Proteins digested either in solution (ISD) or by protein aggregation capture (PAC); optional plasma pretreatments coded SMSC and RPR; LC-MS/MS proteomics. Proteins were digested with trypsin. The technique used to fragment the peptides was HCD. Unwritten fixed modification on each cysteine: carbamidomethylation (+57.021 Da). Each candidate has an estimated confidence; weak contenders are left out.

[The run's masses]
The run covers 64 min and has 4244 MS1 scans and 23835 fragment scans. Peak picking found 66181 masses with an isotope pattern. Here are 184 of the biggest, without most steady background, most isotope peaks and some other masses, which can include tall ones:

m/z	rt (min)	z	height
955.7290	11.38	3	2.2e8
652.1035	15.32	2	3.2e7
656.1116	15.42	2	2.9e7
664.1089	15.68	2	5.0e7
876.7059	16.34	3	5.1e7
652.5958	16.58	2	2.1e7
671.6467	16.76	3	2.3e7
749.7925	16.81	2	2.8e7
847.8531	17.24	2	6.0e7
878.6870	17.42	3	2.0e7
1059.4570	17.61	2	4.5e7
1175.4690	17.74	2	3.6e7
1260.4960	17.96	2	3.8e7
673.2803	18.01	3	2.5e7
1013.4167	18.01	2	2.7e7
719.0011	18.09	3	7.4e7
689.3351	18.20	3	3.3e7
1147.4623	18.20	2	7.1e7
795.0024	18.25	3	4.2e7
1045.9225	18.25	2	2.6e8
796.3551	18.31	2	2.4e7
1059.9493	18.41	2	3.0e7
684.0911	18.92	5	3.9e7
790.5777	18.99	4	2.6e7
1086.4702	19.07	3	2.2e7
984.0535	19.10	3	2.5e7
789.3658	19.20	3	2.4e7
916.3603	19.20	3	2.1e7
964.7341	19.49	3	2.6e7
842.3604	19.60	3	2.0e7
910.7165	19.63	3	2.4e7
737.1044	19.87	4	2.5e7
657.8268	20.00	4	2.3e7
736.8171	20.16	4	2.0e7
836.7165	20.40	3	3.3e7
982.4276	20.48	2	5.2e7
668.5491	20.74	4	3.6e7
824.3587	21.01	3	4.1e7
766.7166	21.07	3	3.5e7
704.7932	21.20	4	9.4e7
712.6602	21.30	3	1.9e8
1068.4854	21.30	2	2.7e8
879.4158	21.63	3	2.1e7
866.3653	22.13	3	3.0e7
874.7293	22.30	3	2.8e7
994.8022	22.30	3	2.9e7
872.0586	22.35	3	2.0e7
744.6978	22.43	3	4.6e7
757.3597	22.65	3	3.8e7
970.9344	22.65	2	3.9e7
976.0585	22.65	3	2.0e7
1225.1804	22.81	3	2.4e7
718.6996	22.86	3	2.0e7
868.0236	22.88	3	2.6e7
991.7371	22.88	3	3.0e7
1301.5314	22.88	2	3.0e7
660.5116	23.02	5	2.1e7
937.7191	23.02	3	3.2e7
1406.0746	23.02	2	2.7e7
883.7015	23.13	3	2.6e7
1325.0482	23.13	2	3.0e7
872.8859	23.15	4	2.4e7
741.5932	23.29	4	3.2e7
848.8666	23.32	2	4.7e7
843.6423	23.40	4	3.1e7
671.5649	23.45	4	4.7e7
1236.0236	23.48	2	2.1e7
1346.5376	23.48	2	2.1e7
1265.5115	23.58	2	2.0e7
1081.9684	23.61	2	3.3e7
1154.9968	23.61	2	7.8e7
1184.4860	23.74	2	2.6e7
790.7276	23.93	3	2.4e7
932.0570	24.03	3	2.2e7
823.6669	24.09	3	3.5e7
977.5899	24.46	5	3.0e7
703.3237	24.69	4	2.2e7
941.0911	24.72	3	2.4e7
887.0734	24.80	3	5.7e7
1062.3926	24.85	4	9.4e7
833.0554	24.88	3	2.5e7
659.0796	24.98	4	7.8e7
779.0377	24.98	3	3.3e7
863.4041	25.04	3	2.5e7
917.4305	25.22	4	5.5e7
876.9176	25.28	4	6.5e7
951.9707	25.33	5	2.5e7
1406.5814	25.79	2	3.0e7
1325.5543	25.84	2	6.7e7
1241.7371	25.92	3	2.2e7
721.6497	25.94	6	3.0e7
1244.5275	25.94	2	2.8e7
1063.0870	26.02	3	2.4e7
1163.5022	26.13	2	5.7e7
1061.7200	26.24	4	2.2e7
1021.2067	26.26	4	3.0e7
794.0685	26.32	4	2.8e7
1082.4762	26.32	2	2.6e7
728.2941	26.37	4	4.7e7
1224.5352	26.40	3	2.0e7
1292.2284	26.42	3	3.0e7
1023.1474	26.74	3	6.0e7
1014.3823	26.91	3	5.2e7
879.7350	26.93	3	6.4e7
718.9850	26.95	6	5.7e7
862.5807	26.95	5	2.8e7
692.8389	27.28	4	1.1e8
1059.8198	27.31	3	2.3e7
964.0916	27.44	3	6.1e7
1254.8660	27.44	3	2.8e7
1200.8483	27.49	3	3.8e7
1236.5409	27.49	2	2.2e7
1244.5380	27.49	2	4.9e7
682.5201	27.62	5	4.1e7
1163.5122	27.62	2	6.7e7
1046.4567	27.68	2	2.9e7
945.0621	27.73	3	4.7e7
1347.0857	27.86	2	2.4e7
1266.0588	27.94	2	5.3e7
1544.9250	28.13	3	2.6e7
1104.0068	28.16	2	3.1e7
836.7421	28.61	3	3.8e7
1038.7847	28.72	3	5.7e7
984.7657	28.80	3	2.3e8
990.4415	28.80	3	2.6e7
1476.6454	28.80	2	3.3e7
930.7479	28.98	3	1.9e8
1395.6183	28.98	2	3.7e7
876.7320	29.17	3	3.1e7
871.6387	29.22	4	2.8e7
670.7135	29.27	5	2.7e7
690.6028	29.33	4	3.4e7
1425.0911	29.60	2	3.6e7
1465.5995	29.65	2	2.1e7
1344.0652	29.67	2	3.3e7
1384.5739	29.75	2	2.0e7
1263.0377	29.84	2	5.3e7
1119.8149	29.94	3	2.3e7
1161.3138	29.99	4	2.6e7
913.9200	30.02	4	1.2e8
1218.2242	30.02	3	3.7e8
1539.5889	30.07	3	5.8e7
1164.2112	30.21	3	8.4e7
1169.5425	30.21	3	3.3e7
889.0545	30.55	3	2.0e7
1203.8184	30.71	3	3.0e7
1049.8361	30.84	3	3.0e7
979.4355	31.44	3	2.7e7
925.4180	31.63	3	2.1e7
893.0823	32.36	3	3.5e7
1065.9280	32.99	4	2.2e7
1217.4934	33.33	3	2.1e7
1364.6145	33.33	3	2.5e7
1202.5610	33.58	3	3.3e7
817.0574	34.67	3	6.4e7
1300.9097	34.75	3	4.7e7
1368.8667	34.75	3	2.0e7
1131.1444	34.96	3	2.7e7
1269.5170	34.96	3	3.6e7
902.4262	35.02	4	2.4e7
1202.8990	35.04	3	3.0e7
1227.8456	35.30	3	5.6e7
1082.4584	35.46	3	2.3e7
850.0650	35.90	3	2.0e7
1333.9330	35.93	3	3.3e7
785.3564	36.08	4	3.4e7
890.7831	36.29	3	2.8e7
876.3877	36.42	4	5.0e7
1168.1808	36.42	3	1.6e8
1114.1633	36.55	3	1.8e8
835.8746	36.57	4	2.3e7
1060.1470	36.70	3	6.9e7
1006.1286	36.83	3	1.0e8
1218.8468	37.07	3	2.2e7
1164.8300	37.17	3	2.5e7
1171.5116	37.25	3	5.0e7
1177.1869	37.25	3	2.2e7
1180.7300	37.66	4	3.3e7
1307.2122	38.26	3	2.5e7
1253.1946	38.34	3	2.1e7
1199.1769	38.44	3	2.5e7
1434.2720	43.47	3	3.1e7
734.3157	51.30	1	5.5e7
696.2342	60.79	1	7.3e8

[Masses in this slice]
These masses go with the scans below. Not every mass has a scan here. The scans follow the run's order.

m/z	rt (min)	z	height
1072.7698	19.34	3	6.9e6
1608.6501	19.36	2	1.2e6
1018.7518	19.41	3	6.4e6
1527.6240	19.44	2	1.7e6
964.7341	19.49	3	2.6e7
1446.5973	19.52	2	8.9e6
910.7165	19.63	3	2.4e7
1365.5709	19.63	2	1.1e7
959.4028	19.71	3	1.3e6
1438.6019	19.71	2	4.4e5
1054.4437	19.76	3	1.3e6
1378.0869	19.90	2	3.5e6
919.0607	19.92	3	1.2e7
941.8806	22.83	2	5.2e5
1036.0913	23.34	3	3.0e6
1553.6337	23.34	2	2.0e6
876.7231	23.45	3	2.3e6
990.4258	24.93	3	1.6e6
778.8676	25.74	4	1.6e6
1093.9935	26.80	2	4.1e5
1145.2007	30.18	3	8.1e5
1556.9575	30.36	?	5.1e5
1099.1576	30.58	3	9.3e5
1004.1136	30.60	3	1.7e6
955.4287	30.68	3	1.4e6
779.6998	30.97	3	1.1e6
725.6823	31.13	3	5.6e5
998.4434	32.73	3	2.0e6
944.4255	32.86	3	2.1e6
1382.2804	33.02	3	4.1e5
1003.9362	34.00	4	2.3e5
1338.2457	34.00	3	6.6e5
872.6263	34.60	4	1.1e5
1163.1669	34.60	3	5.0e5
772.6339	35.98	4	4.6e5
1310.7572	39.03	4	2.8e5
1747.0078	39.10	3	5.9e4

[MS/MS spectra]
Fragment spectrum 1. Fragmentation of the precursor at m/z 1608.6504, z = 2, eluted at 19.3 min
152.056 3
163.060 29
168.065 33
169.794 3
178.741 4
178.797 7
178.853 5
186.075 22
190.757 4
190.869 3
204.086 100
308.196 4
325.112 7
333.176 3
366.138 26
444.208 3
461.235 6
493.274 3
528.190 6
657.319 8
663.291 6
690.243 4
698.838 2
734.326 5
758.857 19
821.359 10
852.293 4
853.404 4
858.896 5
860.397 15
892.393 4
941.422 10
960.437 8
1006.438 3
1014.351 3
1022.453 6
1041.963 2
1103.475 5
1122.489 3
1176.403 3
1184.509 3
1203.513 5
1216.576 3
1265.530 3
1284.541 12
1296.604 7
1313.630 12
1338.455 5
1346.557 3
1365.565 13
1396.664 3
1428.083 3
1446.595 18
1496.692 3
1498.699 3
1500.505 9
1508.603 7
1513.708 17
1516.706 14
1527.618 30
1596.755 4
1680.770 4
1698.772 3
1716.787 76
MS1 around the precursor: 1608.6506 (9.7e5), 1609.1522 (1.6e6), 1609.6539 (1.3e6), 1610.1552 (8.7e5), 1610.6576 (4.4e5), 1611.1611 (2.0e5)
Annotated peaks: 333.176 is y3, 461.235 is y4, 663.291 is y6, 734.326 is y7, 821.359 is y8, 892.393 is y9, 1006.438 is y10, 1216.576 is y12, 1313.630 is y13, 657.319 is y13 2+, 444.208 is y4-NH3, 1296.604 is y13-NH3, 168.065 is oxonium HexNAc-2H2O, 186.075 is oxonium HexNAc-H2O, 204.086 is oxonium HexNAc, 366.138 is oxonium HexHexNAc, 528.190 is oxonium Hex2HexNAc, 858.896 is Y1 2+, 960.437 is Y2 2+, 1122.489 is Y4 2+, 1203.513 is Y5 2+, 1513.708 is Y0, 1716.787 is Y1, 308.196 is int. PPL, 493.274 is int. PPLNA
Candidates:
* AEPPLN(HexNAc2Hex8)ASASDQGEK - high, 90%

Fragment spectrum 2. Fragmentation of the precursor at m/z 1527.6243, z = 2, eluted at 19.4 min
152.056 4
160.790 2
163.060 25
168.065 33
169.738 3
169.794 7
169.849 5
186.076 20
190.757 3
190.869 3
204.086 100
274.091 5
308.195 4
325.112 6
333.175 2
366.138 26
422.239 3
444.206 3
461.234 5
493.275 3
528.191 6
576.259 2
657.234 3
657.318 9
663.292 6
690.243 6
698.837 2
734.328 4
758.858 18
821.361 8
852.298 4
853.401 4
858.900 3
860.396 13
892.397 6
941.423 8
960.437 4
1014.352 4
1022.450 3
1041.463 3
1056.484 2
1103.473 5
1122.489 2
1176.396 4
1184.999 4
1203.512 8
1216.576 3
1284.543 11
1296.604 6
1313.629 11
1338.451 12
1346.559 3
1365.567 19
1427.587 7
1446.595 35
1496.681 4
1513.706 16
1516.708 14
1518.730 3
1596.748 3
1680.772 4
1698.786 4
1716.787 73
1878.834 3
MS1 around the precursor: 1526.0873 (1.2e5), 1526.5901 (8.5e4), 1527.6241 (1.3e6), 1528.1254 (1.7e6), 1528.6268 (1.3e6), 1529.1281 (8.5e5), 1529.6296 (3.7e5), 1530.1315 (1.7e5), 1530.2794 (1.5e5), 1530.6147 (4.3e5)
Annotated peaks: 333.175 is y3, 461.234 is y4, 576.259 is y5, 663.292 is y6, 734.328 is y7, 821.361 is y8, 892.397 is y9, 1216.576 is y12, 1313.629 is y13, 657.318 is y13 2+, 444.206 is y4-NH3, 1296.604 is y13-NH3, 168.065 is oxonium HexNAc-2H2O, 186.076 is oxonium HexNAc-H2O, 204.086 is oxonium HexNAc, 366.138 is oxonium HexHexNAc, 528.191 is oxonium Hex2HexNAc, 858.900 is Y1 2+, 960.437 is Y2 2+, 1041.463 is Y3 2+, 1122.489 is Y4 2+, 1203.512 is Y5 2+, 1513.706 is Y0, 1716.787 is Y1, 308.195 is int. PPL, 422.239 is int. PPLN, 493.275 is int. PPLNA
Candidates:
* AEPPLNASASDQGEK plus an N-glycan near 1541 Da; its composition is open - high, 90%

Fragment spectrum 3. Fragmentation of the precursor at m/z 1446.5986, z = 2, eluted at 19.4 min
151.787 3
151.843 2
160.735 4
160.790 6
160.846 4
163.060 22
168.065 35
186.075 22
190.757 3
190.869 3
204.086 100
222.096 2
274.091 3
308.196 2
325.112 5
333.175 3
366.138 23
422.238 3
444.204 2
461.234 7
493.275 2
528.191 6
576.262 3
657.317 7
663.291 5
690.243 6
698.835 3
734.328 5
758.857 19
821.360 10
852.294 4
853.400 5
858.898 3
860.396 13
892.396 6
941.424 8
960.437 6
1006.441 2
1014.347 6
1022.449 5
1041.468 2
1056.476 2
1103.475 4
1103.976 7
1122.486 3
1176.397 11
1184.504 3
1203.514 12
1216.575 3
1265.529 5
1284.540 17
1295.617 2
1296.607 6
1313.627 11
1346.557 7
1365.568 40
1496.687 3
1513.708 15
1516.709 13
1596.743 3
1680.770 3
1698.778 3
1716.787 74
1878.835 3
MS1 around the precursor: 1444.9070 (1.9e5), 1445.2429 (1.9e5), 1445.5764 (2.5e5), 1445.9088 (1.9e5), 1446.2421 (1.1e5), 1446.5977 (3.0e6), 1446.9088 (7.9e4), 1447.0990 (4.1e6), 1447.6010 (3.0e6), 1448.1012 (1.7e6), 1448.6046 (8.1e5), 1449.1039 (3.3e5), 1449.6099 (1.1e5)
Annotated peaks: 333.175 is y3, 461.234 is y4, 576.262 is y5, 663.291 is y6, 734.328 is y7, 821.360 is y8, 892.396 is y9, 1006.441 is y10, 1216.575 is y12, 1313.627 is y13, 657.317 is y13 2+, 444.204 is y4-NH3, 1295.617 is y13-H2O, 1296.607 is y13-NH3, 168.065 is oxonium HexNAc-2H2O, 186.075 is oxonium HexNAc-H2O, 204.086 is oxonium HexNAc, 366.138 is oxonium HexHexNAc, 528.191 is oxonium Hex2HexNAc, 858.898 is Y1 2+, 960.437 is Y2 2+, 1041.468 is Y3 2+, 1122.486 is Y4 2+, 1203.514 is Y5 2+, 1513.708 is Y0, 1716.787 is Y1, 308.196 is int. PPL, 422.238 is int. PPLN, 493.275 is int. PPLNA
Candidates:
* AEPPLN(HexNAc2Hex6)ASASDQGEK - high, 90%

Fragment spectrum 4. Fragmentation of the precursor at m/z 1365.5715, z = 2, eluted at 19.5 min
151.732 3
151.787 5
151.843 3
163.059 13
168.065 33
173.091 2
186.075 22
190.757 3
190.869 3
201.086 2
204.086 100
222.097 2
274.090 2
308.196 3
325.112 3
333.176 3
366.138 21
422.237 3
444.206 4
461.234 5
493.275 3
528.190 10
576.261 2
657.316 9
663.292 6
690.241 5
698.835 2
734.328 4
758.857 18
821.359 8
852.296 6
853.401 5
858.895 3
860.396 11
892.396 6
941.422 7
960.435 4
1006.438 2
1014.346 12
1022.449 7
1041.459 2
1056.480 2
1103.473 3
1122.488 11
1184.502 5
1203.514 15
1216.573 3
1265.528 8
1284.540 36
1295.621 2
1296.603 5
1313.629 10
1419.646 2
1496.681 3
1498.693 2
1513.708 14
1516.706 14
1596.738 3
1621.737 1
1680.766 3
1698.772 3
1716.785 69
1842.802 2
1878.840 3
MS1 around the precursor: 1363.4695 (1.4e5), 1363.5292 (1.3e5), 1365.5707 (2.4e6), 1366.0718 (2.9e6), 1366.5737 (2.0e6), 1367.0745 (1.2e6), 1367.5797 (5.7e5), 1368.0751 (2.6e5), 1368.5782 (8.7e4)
Annotated peaks: 333.176 is y3, 461.234 is y4, 576.261 is y5, 663.292 is y6, 734.328 is y7, 821.359 is y8, 892.396 is y9, 1006.438 is y10, 1216.573 is y12, 1313.629 is y13, 657.316 is y13 2+, 201.086 is b2, 444.206 is y4-NH3, 1295.621 is y13-H2O, 1296.603 is y13-NH3, 173.091 is a2, 168.065 is oxonium HexNAc-2H2O, 186.075 is oxonium HexNAc-H2O, 204.086 is oxonium HexNAc, 366.138 is oxonium HexHexNAc, 528.190 is oxonium Hex2HexNAc, 858.895 is Y1 2+, 960.435 is Y2 2+, 1041.459 is Y3 2+, 1122.488 is Y4 2+, 1203.514 is Y5 2+, 1513.708 is Y0, 1716.785 is Y1, 308.196 is int. PPL, 422.237 is int. PPLN, 493.275 is int. PPLNA
Candidates:
* AEPPLN(HexNAc2Hex5)ASASDQGEK - high, 90%

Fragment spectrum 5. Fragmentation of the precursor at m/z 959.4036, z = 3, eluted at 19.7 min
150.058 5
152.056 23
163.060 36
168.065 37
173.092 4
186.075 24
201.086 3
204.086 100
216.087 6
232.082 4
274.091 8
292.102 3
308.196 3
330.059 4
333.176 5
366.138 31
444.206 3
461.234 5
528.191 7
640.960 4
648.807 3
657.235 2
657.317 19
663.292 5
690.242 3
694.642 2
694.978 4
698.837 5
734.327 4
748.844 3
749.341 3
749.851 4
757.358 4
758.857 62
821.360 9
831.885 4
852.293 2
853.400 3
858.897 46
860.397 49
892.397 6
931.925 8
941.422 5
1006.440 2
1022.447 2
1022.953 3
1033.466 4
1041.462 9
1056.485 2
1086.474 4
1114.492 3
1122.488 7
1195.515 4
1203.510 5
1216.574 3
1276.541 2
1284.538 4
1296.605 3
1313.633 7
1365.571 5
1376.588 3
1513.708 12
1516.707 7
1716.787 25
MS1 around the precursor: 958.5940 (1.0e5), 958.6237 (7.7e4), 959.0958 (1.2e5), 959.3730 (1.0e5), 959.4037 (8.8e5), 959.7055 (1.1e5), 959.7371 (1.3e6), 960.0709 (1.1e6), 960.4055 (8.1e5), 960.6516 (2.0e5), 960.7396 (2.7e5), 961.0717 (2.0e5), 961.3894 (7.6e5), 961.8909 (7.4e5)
Annotated peaks: 333.176 is y3, 461.234 is y4, 663.292 is y6, 734.327 is y7, 821.360 is y8, 892.397 is y9, 1006.440 is y10, 1216.574 is y12, 1313.633 is y13, 657.317 is y13 2+, 201.086 is b2, 444.206 is y4-NH3, 1296.605 is y13-NH3, 648.807 is y13-NH3 2+, 173.092 is a2, 168.065 is oxonium HexNAc-2H2O, 186.075 is oxonium HexNAc-H2O, 204.086 is oxonium HexNAc, 366.138 is oxonium HexHexNAc, 528.191 is oxonium Hex2HexNAc, 694.642 is Y3 3+, 757.358 is Y0 2+, 858.897 is Y1 2+, 931.925 is Y1+Fuc 2+, 1033.466 is Y2+Fuc 2+, 1041.462 is Y3 2+, 1122.488 is Y4 2+, 1203.510 is Y5 2+, 1513.708 is Y0, 1716.787 is Y1, 308.196 is int. PPL, 694.978 is Y3 3+ isotope
Candidates:
* AEPPLNASASDQGEK plus an N-glycan near 1362 Da; its composition is open - high, 90%

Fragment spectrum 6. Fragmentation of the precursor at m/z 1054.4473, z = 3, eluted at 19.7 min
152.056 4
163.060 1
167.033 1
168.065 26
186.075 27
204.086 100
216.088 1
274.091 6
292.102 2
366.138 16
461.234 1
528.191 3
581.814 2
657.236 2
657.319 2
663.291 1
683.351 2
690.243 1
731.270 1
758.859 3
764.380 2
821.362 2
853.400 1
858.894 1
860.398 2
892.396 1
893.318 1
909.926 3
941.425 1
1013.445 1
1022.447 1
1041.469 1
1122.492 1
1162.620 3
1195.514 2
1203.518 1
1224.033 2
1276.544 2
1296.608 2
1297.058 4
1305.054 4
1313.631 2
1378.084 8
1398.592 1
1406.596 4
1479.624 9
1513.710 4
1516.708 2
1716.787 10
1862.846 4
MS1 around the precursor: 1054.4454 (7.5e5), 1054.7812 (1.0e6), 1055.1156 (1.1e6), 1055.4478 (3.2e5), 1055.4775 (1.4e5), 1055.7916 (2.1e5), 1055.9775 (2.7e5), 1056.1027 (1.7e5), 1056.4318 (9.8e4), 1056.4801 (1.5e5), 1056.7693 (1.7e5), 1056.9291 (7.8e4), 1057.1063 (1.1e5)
Annotated peaks: 461.234 is y4, 663.291 is y6, 821.362 is y8, 892.396 is y9, 1313.631 is y13, 657.319 is y13 2+, 1296.608 is y13-NH3, 168.065 is oxonium HexNAc-2H2O, 186.075 is oxonium HexNAc-H2O, 204.086 is oxonium HexNAc, 366.138 is oxonium HexHexNAc, 528.191 is oxonium Hex2HexNAc, 858.894 is Y1 2+, 1041.469 is Y3 2+, 1122.492 is Y4 2+, 1203.518 is Y5 2+, 1513.710 is Y0, 1716.787 is Y1, 1862.846 is Y1+Fuc
Candidates:
* AEPPLNASASDQGEK plus an N-glycan near 1648 Da; its composition is open - high, 90%

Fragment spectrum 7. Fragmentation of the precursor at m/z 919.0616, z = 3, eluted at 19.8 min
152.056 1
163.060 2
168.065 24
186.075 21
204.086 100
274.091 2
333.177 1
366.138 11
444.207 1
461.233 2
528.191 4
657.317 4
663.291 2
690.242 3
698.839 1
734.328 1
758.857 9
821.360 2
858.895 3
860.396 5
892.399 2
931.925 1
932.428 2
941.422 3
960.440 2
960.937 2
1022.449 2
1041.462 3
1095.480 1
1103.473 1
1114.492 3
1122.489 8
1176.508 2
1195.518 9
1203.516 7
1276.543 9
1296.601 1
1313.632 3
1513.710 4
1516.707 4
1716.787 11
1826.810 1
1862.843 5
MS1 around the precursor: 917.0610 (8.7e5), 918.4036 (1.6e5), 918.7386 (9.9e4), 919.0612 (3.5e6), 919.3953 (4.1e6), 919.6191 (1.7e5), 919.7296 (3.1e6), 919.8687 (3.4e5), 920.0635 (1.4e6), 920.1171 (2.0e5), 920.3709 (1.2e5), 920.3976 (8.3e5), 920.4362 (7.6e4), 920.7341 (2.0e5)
Annotated peaks: 333.177 is y3, 461.233 is y4, 663.291 is y6, 734.328 is y7, 821.360 is y8, 892.399 is y9, 1313.632 is y13, 657.317 is y13 2+, 444.207 is y4-NH3, 1296.601 is y13-NH3, 168.065 is oxonium HexNAc-2H2O, 186.075 is oxonium HexNAc-H2O, 204.086 is oxonium HexNAc, 366.138 is oxonium HexHexNAc, 528.191 is oxonium Hex2HexNAc, 858.895 is Y1 2+, 931.925 is Y1+Fuc 2+, 960.440 is Y2 2+, 1041.462 is Y3 2+, 1122.489 is Y4 2+, 1203.516 is Y5 2+, 1513.710 is Y0, 1716.787 is Y1, 1862.843 is Y1+Fuc, 932.428 is Y1+Fuc 2+ isotope, 960.937 is Y2 2+ isotope
Candidates:
* AEPPLN(HexNAc3Hex3Fuc1)ASASDQGEK - high, 90%

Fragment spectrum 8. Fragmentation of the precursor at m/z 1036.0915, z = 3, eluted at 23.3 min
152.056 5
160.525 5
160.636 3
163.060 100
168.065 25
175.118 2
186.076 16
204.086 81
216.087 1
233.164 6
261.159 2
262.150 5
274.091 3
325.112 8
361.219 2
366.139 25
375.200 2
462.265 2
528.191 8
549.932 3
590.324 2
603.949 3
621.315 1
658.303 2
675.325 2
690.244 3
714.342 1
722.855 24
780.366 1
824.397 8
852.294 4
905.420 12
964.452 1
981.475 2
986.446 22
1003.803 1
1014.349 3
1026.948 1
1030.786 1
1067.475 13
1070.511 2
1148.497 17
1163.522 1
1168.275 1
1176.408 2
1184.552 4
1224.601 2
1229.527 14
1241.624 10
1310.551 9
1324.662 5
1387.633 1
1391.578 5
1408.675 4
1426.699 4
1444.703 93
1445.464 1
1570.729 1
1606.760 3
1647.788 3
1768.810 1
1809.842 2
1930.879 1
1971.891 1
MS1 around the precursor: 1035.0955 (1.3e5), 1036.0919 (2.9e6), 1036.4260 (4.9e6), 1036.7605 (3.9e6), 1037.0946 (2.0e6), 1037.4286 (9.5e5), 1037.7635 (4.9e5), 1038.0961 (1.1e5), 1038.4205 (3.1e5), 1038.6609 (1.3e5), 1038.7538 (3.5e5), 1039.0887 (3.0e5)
Annotated peaks: 175.118 is y1, 262.150 is y2, 361.219 is y3, 462.265 is y4, 590.324 is y5, 981.475 is y8, 261.159 is b2, 375.200 is b3, 780.366 is b6, 964.452 is y8-NH3, 233.164 is a2, 168.065 is oxonium HexNAc-2H2O, 186.076 is oxonium HexNAc-H2O, 204.086 is oxonium HexNAc, 366.139 is oxonium HexHexNAc, 528.191 is oxonium Hex2HexNAc, 549.932 is Y2 3+, 603.949 is Y3 3+, 621.315 is Y0 2+, 722.855 is Y1 2+, 824.397 is Y2 2+, 905.420 is Y3 2+, 986.446 is Y4 2+, 1067.475 is Y5 2+, 1241.624 is Y0, 1444.703 is Y1, 1647.788 is Y2, 1809.842 is Y3, 1971.891 is Y4
Candidates:
* FINYN(HexNAc2Hex9)QTVSR - high, 90%

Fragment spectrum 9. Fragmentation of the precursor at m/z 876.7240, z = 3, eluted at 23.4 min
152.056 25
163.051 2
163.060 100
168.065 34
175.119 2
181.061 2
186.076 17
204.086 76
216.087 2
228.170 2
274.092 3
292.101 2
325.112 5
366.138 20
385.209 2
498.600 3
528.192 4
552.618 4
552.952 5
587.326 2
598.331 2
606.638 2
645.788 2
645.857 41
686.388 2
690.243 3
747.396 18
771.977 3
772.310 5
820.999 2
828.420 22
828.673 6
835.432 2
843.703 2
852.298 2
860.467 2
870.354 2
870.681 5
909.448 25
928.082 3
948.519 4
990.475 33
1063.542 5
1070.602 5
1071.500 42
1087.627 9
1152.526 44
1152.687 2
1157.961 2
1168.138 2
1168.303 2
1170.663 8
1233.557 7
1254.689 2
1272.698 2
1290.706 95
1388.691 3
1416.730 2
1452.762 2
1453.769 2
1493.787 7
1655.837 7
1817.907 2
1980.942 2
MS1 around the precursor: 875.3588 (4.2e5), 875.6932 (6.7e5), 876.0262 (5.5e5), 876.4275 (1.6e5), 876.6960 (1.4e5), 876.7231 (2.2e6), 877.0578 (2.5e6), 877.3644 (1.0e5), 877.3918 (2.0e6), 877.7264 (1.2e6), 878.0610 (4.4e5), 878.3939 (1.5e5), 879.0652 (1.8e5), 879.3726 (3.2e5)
Annotated peaks: 175.119 is y1, 860.467 is y7, 228.170 is b2, 587.326 is b5, 686.388 is b6, 168.065 is oxonium HexNAc-2H2O, 186.076 is oxonium HexNAc-H2O, 204.086 is oxonium HexNAc, 366.138 is oxonium HexHexNAc, 498.600 is Y2 3+, 528.192 is oxonium Hex2HexNAc, 552.618 is Y3 3+, 606.638 is Y4 3+, 645.857 is Y1 2+, 747.396 is Y2 2+, 828.420 is Y3 2+, 909.448 is Y4 2+, 990.475 is Y5 2+, 1087.627 is Y0, 1290.706 is Y1, 1493.787 is Y2, 1655.837 is Y3, 1817.907 is Y4, 552.952 is Y3 3+ isotope
Candidates:
* VKDLMVINR plus an N-glycan near 1541 Da; its composition is open - high, 90%

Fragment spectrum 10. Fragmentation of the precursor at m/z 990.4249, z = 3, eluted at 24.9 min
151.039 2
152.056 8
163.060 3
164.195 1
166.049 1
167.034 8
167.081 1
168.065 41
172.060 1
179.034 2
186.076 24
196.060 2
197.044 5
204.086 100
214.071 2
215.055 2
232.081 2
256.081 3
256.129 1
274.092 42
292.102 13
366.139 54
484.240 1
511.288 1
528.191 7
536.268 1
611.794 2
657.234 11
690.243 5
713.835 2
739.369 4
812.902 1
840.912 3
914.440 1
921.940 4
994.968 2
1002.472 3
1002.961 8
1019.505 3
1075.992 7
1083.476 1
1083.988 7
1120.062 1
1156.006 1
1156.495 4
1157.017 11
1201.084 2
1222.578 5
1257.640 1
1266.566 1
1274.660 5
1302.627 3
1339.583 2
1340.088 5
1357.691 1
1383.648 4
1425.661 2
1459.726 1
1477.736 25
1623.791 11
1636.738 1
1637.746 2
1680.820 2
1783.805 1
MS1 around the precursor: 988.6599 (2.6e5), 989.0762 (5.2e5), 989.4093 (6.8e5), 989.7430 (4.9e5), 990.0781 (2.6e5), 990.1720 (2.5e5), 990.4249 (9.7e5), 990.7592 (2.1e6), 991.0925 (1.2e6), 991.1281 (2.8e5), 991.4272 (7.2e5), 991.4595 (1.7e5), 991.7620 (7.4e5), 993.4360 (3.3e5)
Annotated peaks: 536.268 is y5, 1019.505 is y10, 511.288 is b6, 1002.472 is y10-NH3, 168.065 is oxonium HexNAc-2H2O, 186.076 is oxonium HexNAc-H2O, 204.086 is oxonium HexNAc, 274.092 is oxonium NeuAc-H2O, 292.102 is oxonium NeuAc, 366.139 is oxonium HexHexNAc, 528.191 is oxonium Hex2HexNAc, 657.234 is oxonium HexHexNAcNeuAc, 739.369 is Y1 2+, 840.912 is Y2 2+, 921.940 is Y3 2+, 1002.961 is Y4 2+, 1083.988 is Y5 2+, 1274.660 is Y0, 1477.736 is Y1, 1623.791 is Y1+Fuc, 1680.820 is Y2, 256.129 is int. PSA, 484.240 is int. PSALD
Candidates:
* AAIPSALDTN(HexNAc3Hex4Fuc1NeuAc1)SSK - high, 90%

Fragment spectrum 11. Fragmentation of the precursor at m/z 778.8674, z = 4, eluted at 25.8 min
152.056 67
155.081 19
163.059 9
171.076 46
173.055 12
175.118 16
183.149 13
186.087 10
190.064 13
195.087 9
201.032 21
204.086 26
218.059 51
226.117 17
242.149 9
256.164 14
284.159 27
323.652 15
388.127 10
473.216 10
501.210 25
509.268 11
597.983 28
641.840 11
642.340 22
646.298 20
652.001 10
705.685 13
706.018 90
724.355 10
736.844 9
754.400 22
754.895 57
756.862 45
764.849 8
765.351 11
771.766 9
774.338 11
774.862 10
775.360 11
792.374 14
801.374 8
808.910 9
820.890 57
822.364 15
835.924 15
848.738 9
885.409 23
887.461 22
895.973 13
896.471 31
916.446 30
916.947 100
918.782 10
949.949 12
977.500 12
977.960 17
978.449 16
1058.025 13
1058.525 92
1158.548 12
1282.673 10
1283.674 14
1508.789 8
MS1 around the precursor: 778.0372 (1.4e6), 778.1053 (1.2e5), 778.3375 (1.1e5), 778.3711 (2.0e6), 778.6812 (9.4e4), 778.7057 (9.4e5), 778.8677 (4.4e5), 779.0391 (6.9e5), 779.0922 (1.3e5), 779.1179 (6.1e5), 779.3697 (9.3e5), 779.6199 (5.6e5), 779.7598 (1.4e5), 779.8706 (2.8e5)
Annotated peaks: 175.118 is y1, 646.298 is y6, 323.652 is y6 2+, 756.862 is y15 2+, 792.374 is y16 2+, 820.890 is y17 2+, 885.409 is y18 2+, 977.960 is y20 2+, 848.738 is y26 3+, 918.782 is y28 3+, 173.055 is b2, 1158.548 is b12, 736.844 is b15 2+, 765.351 is b16 2+
Candidates:
* GDEGPIGHQGPIGQEGAP(ox)GRP(ox)GSP(ox)GLP(ox)GMP(ox)GR - very low, 25%
* GDEGPIGHQGPIGQEGAP(ox)GRP(ox)GSP(ox)GLP(ox)GM(ox)PGR - very low, 5%
* GDEGPIGHQGPIGQEGAP(ox)GRP(ox)GSP(ox)GLPGM(ox)P(ox)GR - very low, 5%

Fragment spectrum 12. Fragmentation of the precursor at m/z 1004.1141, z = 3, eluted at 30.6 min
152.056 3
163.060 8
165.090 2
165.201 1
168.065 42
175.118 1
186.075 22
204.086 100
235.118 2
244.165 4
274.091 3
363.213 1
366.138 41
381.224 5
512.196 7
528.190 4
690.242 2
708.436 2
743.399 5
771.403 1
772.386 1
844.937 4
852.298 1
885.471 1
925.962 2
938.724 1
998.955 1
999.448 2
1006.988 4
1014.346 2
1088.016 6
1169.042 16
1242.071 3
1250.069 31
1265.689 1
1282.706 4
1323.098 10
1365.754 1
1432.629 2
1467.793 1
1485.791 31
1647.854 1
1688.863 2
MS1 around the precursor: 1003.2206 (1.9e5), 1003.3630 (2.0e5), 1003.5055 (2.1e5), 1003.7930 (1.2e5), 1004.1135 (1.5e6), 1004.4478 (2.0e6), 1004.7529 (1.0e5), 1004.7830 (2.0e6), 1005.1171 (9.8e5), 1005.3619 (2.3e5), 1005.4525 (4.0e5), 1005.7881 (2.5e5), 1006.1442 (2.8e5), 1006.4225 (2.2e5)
Annotated peaks: 244.165 is y2, 381.224 is y3, 708.436 is y6, 363.213 is y3-H2O, 771.403 is b7-H2O, 772.386 is b7-NH3, 885.471 is b8-NH3, 168.065 is oxonium HexNAc-2H2O, 186.075 is oxonium HexNAc-H2O, 204.086 is oxonium HexNAc, 366.138 is oxonium HexHexNAc, 512.196 is oxonium HexHexNAcFuc, 528.190 is oxonium Hex2HexNAc, 743.399 is Y1 2+, 844.937 is Y2 2+, 925.962 is Y3 2+, 1006.988 is Y4 2+, 1088.016 is Y5 2+, 1282.706 is Y0, 1485.791 is Y1, 1688.863 is Y2, 235.118 is int. HP
Candidates:
* AEFN(HexNAc3Hex6Fuc1)ITLIHPK - high, 90%

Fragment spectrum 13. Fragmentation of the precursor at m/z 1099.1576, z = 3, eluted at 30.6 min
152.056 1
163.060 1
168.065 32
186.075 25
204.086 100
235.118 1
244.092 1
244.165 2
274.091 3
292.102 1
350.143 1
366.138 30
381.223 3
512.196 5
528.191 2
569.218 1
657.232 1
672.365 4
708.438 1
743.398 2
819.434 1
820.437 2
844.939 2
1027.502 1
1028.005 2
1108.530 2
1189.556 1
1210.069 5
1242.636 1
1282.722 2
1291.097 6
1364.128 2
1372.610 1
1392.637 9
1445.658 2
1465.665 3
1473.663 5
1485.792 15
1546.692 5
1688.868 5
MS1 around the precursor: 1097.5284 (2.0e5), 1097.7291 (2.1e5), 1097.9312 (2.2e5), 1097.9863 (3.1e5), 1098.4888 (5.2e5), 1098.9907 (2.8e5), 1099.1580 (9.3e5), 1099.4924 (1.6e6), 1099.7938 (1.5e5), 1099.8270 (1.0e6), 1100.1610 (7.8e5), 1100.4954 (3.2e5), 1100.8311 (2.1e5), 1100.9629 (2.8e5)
Annotated peaks: 244.165 is y2, 381.223 is y3, 708.438 is y6, 168.065 is oxonium HexNAc-2H2O, 186.075 is oxonium HexNAc-H2O, 204.086 is oxonium HexNAc, 366.138 is oxonium HexHexNAc, 512.196 is oxonium HexHexNAcFuc, 528.191 is oxonium Hex2HexNAc, 743.398 is Y1 2+, 844.939 is Y2 2+, 1282.722 is Y0, 1485.792 is Y1, 1688.868 is Y2, 235.118 is int. HP
Candidates:
* AEFNITLIHPK with an N-glycan of about 2013 Da, composition not settled - high, 90%

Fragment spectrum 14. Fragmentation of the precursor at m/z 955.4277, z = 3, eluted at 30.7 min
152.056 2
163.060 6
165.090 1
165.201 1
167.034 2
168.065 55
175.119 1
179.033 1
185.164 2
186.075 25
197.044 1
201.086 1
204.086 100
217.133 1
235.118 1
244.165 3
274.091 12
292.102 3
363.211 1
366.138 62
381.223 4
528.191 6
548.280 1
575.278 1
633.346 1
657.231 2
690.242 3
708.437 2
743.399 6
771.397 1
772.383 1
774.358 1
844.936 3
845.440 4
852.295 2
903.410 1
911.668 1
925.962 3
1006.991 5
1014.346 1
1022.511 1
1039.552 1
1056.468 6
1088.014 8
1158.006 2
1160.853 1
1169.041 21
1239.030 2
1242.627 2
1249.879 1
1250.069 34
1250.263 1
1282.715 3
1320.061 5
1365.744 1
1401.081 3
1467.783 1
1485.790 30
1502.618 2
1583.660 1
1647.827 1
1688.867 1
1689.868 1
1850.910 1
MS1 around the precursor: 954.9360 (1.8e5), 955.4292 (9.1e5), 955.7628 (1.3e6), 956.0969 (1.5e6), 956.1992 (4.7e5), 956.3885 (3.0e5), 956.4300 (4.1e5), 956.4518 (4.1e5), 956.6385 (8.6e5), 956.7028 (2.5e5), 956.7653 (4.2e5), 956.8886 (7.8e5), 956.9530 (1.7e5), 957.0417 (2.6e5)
Annotated peaks: 244.165 is y2, 381.223 is y3, 708.437 is y6, 201.086 is b2, 575.278 is b5, 1039.552 is b9, 363.211 is y3-H2O, 771.397 is b7-H2O, 772.383 is b7-NH3, 168.065 is oxonium HexNAc-2H2O, 186.075 is oxonium HexNAc-H2O, 204.086 is oxonium HexNAc, 366.138 is oxonium HexHexNAc, 528.191 is oxonium Hex2HexNAc, 743.399 is Y1 2+, 844.936 is Y2 2+, 925.962 is Y3 2+, 1006.991 is Y4 2+, 1088.014 is Y5 2+, 1282.715 is Y0, 1485.790 is Y1, 1688.867 is Y2, 1850.910 is Y3, 235.118 is int. HP, 845.440 is Y2 2+ isotope, 1689.868 is Y2 isotope
Candidates:
* AEFNITLIHPK carrying about 1582 Da of N-glycan of unsettled composition - high, 90%

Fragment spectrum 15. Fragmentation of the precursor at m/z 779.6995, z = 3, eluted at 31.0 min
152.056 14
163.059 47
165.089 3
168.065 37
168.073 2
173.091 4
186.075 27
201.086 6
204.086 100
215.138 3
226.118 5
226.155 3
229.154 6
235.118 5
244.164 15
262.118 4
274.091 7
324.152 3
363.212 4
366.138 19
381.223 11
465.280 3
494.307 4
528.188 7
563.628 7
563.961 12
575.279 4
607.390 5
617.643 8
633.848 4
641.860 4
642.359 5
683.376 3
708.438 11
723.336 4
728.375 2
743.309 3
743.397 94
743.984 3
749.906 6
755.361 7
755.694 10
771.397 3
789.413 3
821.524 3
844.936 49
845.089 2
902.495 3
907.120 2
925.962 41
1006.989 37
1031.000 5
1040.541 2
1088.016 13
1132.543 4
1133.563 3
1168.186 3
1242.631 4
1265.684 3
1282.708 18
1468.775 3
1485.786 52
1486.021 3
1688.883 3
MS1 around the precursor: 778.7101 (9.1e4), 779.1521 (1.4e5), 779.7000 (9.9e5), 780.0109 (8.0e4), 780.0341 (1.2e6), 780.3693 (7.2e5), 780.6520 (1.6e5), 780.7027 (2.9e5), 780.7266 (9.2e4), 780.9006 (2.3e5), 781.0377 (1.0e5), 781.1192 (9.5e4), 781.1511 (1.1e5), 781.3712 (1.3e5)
Annotated peaks: 244.164 is y2, 381.223 is y3, 494.307 is y4, 607.390 is y5, 708.438 is y6, 821.524 is y7, 201.086 is b2, 575.279 is b5, 789.413 is b7, 902.495 is b8, 226.155 is y2-H2O, 363.212 is y3-H2O, 771.397 is b7-H2O, 173.091 is a2, 168.065 is oxonium HexNAc-2H2O, 186.075 is oxonium HexNAc-H2O, 204.086 is oxonium HexNAc, 366.138 is oxonium HexHexNAc, 528.188 is oxonium Hex2HexNAc, 563.628 is Y2 3+, 617.643 is Y3 3+, 641.860 is Y0 2+, 743.397 is Y1 2+, 844.936 is Y2 2+, 925.962 is Y3 2+, 1006.989 is Y4 2+, 1088.016 is Y5 2+, 1282.708 is Y0, 1485.786 is Y1, 1688.883 is Y2, 215.138 is int. IT, 235.118 is int. HP, 262.118 is int. FN, 465.280 is int. TLIH, 563.961 is Y2 3+ isotope, 642.359 is Y0 2+ isotope
Candidates:
* AEFN(HexNAc2Hex4)ITLIHPK - high, 90%

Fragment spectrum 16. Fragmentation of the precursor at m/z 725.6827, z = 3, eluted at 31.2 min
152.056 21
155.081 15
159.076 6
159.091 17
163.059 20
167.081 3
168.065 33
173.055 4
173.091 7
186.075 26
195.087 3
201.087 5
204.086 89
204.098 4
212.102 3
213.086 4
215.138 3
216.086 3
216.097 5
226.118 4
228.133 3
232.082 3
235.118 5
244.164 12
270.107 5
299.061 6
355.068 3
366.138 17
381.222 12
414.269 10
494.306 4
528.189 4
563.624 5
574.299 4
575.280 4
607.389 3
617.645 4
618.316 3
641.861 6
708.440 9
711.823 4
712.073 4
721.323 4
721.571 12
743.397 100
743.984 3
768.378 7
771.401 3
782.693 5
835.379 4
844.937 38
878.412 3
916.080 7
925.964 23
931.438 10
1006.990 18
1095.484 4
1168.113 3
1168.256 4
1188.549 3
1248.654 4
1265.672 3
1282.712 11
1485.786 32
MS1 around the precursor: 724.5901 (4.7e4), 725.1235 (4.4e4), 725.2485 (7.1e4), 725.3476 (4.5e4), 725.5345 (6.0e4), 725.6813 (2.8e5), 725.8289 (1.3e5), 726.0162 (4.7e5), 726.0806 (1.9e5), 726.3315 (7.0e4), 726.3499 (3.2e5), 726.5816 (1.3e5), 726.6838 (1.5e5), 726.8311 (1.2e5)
Annotated peaks: 244.164 is y2, 381.222 is y3, 494.306 is y4, 607.389 is y5, 708.440 is y6, 201.087 is b2, 575.280 is b5, 771.401 is b7-H2O, 173.091 is a2, 168.065 is oxonium HexNAc-2H2O, 186.075 is oxonium HexNAc-H2O, 204.086 is oxonium HexNAc, 366.138 is oxonium HexHexNAc, 528.189 is oxonium Hex2HexNAc, 563.624 is Y2 3+, 617.645 is Y3 3+, 641.861 is Y0 2+, 743.397 is Y1 2+, 844.937 is Y2 2+, 925.964 is Y3 2+, 1006.990 is Y4 2+, 1282.712 is Y0, 1485.786 is Y1, 215.138 is int. IT, 228.133 is int. NI, 235.118 is int. HP
Candidates:
* AEFN(HexNAc2Hex3)ITLIHPK - high, 90%

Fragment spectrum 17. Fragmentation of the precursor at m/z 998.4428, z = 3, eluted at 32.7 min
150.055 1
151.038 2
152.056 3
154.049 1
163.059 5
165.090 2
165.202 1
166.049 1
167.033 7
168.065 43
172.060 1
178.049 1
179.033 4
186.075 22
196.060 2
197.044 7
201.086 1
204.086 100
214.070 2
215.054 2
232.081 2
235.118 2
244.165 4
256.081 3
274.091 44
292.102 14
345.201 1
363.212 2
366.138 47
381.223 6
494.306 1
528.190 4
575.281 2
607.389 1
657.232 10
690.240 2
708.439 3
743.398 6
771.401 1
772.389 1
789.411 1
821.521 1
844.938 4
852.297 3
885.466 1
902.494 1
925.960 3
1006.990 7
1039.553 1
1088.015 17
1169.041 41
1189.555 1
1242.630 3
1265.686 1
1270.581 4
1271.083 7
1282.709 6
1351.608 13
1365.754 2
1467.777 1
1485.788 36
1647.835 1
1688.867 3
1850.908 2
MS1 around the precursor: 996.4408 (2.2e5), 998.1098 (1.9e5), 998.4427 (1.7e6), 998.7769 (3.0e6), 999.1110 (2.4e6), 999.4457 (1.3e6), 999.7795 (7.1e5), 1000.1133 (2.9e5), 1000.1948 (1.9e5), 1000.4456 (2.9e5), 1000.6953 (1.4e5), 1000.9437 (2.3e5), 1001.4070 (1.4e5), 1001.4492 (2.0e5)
Annotated peaks: 244.165 is y2, 381.223 is y3, 494.306 is y4, 607.389 is y5, 708.439 is y6, 821.521 is y7, 201.086 is b2, 575.281 is b5, 789.411 is b7, 902.494 is b8, 1039.553 is b9, 363.212 is y3-H2O, 771.401 is b7-H2O, 772.389 is b7-NH3, 885.466 is b8-NH3, 168.065 is oxonium HexNAc-2H2O, 186.075 is oxonium HexNAc-H2O, 204.086 is oxonium HexNAc, 274.091 is oxonium NeuAc-H2O, 292.102 is oxonium NeuAc, 366.138 is oxonium HexHexNAc, 528.190 is oxonium Hex2HexNAc, 657.232 is oxonium HexHexNAcNeuAc, 743.398 is Y1 2+, 844.938 is Y2 2+, 925.960 is Y3 2+, 1006.990 is Y4 2+, 1088.015 is Y5 2+, 1282.709 is Y0, 1485.788 is Y1, 1688.867 is Y2, 1850.908 is Y3, 235.118 is int. HP
Candidates:
* AEFN(HexNAc3Hex5NeuAc1)ITLIHPK - high, 90%

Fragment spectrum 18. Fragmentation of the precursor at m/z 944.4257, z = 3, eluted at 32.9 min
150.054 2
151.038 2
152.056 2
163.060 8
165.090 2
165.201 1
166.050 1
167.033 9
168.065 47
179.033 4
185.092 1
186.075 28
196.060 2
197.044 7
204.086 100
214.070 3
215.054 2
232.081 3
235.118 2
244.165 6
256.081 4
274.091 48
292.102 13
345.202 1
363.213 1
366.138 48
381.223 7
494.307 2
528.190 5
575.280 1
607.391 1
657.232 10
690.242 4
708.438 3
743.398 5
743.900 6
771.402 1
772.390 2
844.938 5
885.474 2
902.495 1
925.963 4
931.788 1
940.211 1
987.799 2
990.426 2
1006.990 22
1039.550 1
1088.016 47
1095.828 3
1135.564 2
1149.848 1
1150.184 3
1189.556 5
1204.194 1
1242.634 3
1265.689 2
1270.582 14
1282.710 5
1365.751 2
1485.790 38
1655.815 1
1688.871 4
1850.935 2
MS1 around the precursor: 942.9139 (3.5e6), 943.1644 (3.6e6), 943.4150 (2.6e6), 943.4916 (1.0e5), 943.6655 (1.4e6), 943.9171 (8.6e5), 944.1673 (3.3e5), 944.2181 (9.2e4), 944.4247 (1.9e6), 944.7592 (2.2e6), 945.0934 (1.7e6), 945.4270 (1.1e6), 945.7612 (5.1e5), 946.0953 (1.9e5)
Annotated peaks: 244.165 is y2, 381.223 is y3, 494.307 is y4, 607.391 is y5, 708.438 is y6, 575.280 is b5, 902.495 is b8, 1039.550 is b9, 363.213 is y3-H2O, 771.402 is b7-H2O, 772.390 is b7-NH3, 885.474 is b8-NH3, 168.065 is oxonium HexNAc-2H2O, 186.075 is oxonium HexNAc-H2O, 204.086 is oxonium HexNAc, 274.091 is oxonium NeuAc-H2O, 292.102 is oxonium NeuAc, 366.138 is oxonium HexHexNAc, 528.190 is oxonium Hex2HexNAc, 657.232 is oxonium HexHexNAcNeuAc, 743.398 is Y1 2+, 844.938 is Y2 2+, 925.963 is Y3 2+, 1006.990 is Y4 2+, 1088.016 is Y5 2+, 1282.710 is Y0, 1485.790 is Y1, 1688.871 is Y2, 1850.935 is Y3, 235.118 is int. HP, 743.900 is Y1 2+ isotope
Candidates:
* AEFN(HexNAc3Hex4NeuAc1)ITLIHPK - high, 90%

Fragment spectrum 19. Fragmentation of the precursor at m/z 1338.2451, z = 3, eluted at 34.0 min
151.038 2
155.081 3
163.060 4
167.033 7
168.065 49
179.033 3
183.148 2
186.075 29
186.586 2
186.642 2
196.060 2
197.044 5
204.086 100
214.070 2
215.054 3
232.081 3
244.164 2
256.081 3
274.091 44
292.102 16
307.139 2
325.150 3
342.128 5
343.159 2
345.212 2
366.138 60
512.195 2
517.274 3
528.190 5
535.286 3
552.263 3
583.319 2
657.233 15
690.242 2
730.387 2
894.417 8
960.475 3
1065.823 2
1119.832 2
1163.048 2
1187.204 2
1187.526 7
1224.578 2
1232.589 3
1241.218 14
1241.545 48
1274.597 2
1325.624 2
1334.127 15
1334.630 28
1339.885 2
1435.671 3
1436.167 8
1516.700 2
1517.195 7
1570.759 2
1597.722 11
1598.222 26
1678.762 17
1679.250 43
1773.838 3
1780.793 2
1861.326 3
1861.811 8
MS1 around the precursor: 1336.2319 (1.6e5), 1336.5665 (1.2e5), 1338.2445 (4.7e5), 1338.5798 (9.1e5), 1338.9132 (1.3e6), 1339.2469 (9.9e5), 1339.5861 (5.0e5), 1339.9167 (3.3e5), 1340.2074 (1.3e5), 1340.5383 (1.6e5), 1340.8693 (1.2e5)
Annotated peaks: 244.164 is y2, 345.212 is y3, 583.319 is y5, 730.387 is y6, 960.475 is y8, 1570.759 is y13, 155.081 is b2, 343.159 is b4, 894.417 is b9, 325.150 is b4-H2O, 535.286 is b6-H2O, 168.065 is oxonium HexNAc-2H2O, 186.075 is oxonium HexNAc-H2O, 204.086 is oxonium HexNAc, 274.091 is oxonium NeuAc-H2O, 292.102 is oxonium NeuAc, 366.138 is oxonium HexHexNAc, 528.190 is oxonium Hex2HexNAc, 657.233 is oxonium HexHexNAcNeuAc, 1232.589 is Y0 2+, 1334.127 is Y1 2+, 1435.671 is Y2 2+, 1516.700 is Y3 2+, 1597.722 is Y4 2+, 342.128 is int. PED, 552.263 is int. PLPED, 1334.630 is Y1 2+ isotope, 1436.167 is Y2 2+ isotope, 1517.195 is Y3 2+ isotope, 1598.222 is Y4 2+ isotope
Candidates:
* GPSTPLPEDPNWNVTEFHTTPK carrying about 1549 Da of N-glycan of unsettled composition - high, 90%

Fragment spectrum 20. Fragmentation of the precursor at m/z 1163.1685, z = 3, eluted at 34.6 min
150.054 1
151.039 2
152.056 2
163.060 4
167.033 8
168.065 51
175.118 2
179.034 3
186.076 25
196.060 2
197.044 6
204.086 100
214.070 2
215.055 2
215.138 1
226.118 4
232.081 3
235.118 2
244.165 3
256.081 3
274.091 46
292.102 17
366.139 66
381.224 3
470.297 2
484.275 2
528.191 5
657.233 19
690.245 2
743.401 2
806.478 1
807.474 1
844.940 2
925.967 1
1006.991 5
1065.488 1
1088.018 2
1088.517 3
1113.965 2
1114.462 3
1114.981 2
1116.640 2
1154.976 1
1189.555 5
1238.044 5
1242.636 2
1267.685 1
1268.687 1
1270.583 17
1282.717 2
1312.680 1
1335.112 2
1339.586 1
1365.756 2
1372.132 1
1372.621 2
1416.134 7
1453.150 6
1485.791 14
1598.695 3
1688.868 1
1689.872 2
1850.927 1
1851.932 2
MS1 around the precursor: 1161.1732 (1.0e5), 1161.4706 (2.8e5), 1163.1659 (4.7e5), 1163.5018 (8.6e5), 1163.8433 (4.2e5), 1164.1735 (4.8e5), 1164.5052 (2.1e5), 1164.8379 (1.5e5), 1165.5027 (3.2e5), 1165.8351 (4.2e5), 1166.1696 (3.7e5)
Annotated peaks: 244.165 is y2, 381.224 is y3, 168.065 is oxonium HexNAc-2H2O, 186.076 is oxonium HexNAc-H2O, 204.086 is oxonium HexNAc, 274.091 is oxonium NeuAc-H2O, 292.102 is oxonium NeuAc, 366.139 is oxonium HexHexNAc, 528.191 is oxonium Hex2HexNAc, 657.233 is oxonium HexHexNAcNeuAc, 743.401 is Y1 2+, 844.940 is Y2 2+, 925.967 is Y3 2+, 1006.991 is Y4 2+, 1088.018 is Y5 2+, 1282.717 is Y0, 1485.791 is Y1, 1688.868 is Y2, 1850.927 is Y3, 215.138 is int. IT, 235.118 is int. HP, 1088.517 is Y5 2+ isotope, 1689.872 is Y2 isotope, 1851.932 is Y3 isotope
Candidates:
* AEFN(HexNAc4Hex5NeuAc2)ITLIHPK - high, 90%

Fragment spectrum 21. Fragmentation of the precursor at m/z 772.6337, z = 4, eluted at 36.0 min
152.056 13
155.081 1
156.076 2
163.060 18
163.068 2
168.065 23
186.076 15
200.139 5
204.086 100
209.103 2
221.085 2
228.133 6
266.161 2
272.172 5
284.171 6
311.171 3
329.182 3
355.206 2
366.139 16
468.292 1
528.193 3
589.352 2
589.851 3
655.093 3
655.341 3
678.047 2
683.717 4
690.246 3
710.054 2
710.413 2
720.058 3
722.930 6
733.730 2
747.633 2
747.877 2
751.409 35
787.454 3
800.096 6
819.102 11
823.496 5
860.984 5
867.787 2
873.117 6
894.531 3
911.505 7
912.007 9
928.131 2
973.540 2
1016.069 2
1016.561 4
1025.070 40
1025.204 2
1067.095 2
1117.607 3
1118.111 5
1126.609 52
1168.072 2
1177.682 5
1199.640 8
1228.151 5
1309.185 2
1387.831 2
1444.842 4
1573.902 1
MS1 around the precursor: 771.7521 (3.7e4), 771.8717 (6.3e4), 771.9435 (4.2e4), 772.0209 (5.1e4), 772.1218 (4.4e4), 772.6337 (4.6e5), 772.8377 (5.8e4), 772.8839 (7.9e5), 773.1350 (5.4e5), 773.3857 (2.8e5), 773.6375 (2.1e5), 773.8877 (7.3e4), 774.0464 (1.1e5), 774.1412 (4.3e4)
Annotated peaks: 284.171 is y2, 355.206 is y3, 468.292 is y4, 710.413 is y6, 823.496 is y7, 1177.682 is y10, 589.352 is y10 2+, 1387.831 is y12, 1444.842 is y13, 722.930 is y13 2+, 1573.902 is y14, 787.454 is y14 2+, 860.984 is y15 2+, 911.505 is y16 2+, 228.133 is b2, 329.182 is b3, 266.161 is y2-H2O, 311.171 is b3-H2O, 200.139 is a2, 168.065 is oxonium HexNAc-2H2O, 186.076 is oxonium HexNAc-H2O, 204.086 is oxonium HexNAc, 366.139 is oxonium HexHexNAc, 528.193 is oxonium Hex2HexNAc, 655.093 is Y3 4+, 683.717 is Y0 3+, 751.409 is Y1 3+, 800.096 is Y1+Fuc 3+, 819.102 is Y2 3+, 867.787 is Y2+Fuc 3+, 873.117 is Y3 3+, 1025.070 is Y0 2+, 1126.609 is Y1 2+, 1199.640 is Y1+Fuc 2+, 1228.151 is Y2 2+, 1309.185 is Y3 2+, 155.081 is int. GP, 209.103 is int. AH, 655.341 is Y3 4+ isotope, 912.007 is y16 2+ isotope
Candidates:
* N(HexNAc2Hex3Fuc1)LTFEGPLPEKIELLAHK - high, 90%

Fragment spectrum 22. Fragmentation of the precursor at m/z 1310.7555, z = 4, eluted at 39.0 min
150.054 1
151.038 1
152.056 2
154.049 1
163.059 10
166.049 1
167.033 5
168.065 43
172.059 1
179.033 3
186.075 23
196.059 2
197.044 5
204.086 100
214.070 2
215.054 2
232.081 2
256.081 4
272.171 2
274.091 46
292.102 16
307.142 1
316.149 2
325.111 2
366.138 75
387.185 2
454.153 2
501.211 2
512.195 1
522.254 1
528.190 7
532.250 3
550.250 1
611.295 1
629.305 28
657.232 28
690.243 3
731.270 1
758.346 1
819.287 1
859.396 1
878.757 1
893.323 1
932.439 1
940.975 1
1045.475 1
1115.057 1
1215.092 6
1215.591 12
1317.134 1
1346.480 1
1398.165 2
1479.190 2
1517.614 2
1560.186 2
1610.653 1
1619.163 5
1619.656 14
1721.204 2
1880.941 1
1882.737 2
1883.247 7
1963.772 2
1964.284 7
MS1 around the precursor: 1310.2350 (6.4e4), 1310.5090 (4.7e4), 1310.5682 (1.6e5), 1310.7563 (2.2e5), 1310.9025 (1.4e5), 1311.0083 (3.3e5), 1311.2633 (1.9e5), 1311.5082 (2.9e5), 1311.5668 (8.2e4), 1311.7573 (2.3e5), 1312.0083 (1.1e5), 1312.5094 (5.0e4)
Annotated peaks: 307.142 is y2, 532.250 is y4, 629.305 is y5, 758.346 is y6, 859.396 is y7, 1045.475 is y8, 168.065 is oxonium HexNAc-2H2O, 186.075 is oxonium HexNAc-H2O, 204.086 is oxonium HexNAc, 274.091 is oxonium NeuAc-H2O, 292.102 is oxonium NeuAc, 366.138 is oxonium HexHexNAc, 512.195 is oxonium HexHexNAcFuc, 528.190 is oxonium Hex2HexNAc, 657.232 is oxonium HexHexNAcNeuAc, 1517.614 is Y0 2+, 1619.163 is Y1 2+, 1882.737 is Y4 2+, 1963.772 is Y5 2+, 1619.656 is Y1 2+ isotope, 1883.247 is Y4 2+ isotope, 1964.284 is Y5 2+ isotope
Candidates:
* SPYEMFGDEEVM(ox)CLNGNWTEPPQCK, glycosylated (about 2206 Da of glycan, composition uncertain) - high, 90%

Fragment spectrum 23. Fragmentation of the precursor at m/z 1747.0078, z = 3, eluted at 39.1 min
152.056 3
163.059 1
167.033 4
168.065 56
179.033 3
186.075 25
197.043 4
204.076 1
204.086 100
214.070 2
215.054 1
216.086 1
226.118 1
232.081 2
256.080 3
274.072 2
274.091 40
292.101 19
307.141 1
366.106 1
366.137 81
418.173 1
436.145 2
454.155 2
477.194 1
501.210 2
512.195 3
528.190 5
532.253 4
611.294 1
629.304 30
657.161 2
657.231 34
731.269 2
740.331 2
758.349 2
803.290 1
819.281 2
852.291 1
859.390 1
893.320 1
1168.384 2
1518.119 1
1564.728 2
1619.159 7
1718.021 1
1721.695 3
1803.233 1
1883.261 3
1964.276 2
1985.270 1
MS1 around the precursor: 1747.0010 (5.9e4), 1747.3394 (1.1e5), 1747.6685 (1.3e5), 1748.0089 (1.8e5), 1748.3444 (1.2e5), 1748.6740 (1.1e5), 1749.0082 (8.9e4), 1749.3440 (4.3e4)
Annotated peaks: no assignments
Candidates: no reliable match

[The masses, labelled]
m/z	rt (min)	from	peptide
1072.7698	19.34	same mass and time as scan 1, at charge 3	AEPPLN(HexNAc2Hex8)ASASDQGEK
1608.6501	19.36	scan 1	AEPPLN(HexNAc2Hex8)ASASDQGEK
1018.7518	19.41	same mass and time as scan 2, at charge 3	AEPPLNASASDQGEK, glycosylated (about 1541 Da of glycan, composition uncertain)
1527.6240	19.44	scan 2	AEPPLNASASDQGEK plus an N-glycan near 1541 Da; its composition is open
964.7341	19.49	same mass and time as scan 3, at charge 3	AEPPLN(HexNAc2Hex6)ASASDQGEK
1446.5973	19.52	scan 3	AEPPLN(HexNAc2Hex6)ASASDQGEK
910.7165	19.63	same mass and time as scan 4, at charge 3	AEPPLN(HexNAc2Hex5)ASASDQGEK
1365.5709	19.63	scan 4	AEPPLN(HexNAc2Hex5)ASASDQGEK
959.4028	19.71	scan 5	AEPPLNASASDQGEK plus an N-glycan near 1362 Da; its composition is open
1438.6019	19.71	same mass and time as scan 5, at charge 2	AEPPLNASASDQGEK with an N-glycan of about 1362 Da, composition not settled
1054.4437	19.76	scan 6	AEPPLNASASDQGEK, glycosylated (about 1648 Da of glycan, composition uncertain)
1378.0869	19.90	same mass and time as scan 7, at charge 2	AEPPLN(HexNAc3Hex3Fuc1)ASASDQGEK
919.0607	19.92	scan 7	AEPPLN(HexNAc3Hex3Fuc1)ASASDQGEK
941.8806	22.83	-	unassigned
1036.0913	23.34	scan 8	FINYN(HexNAc2Hex9)QTVSR
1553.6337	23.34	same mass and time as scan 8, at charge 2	FINYN(HexNAc2Hex9)QTVSR
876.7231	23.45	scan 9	VKDLMVINR with an N-glycan of about 1541 Da, composition not settled
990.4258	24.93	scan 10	AAIPSALDTN(HexNAc3Hex4Fuc1NeuAc1)SSK
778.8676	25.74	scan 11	GDEGPIGHQGPIGQEGAP(ox)GRP(ox)GSP(ox)GLP(ox)GMP(ox)GR (only a guess)
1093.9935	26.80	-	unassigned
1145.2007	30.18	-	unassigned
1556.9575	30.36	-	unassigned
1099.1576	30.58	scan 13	AEFNITLIHPK carrying about 2013 Da of N-glycan of unsettled composition
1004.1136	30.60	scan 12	AEFN(HexNAc3Hex6Fuc1)ITLIHPK
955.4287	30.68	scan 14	AEFNITLIHPK with an N-glycan of about 1582 Da, composition not settled
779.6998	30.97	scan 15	AEFN(HexNAc2Hex4)ITLIHPK
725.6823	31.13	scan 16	AEFN(HexNAc2Hex3)ITLIHPK
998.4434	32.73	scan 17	AEFN(HexNAc3Hex5NeuAc1)ITLIHPK
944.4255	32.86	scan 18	AEFN(HexNAc3Hex4NeuAc1)ITLIHPK
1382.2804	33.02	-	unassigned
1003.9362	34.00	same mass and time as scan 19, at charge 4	GPSTPLPEDPNWNVTEFHTTPK with an N-glycan of about 1549 Da, composition not settled
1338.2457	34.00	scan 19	GPSTPLPEDPNWNVTEFHTTPK, glycosylated (about 1549 Da of glycan, composition uncertain)
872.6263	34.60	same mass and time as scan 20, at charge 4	AEFN(HexNAc4Hex5NeuAc2)ITLIHPK
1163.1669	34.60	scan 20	AEFN(HexNAc4Hex5NeuAc2)ITLIHPK
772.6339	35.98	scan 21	N(HexNAc2Hex3Fuc1)LTFEGPLPEKIELLAHK
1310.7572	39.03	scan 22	SPYEMFGDEEVM(ox)CLNGNWTEPPQCK with an N-glycan of about 2206 Da, composition not settled
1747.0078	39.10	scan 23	unassigned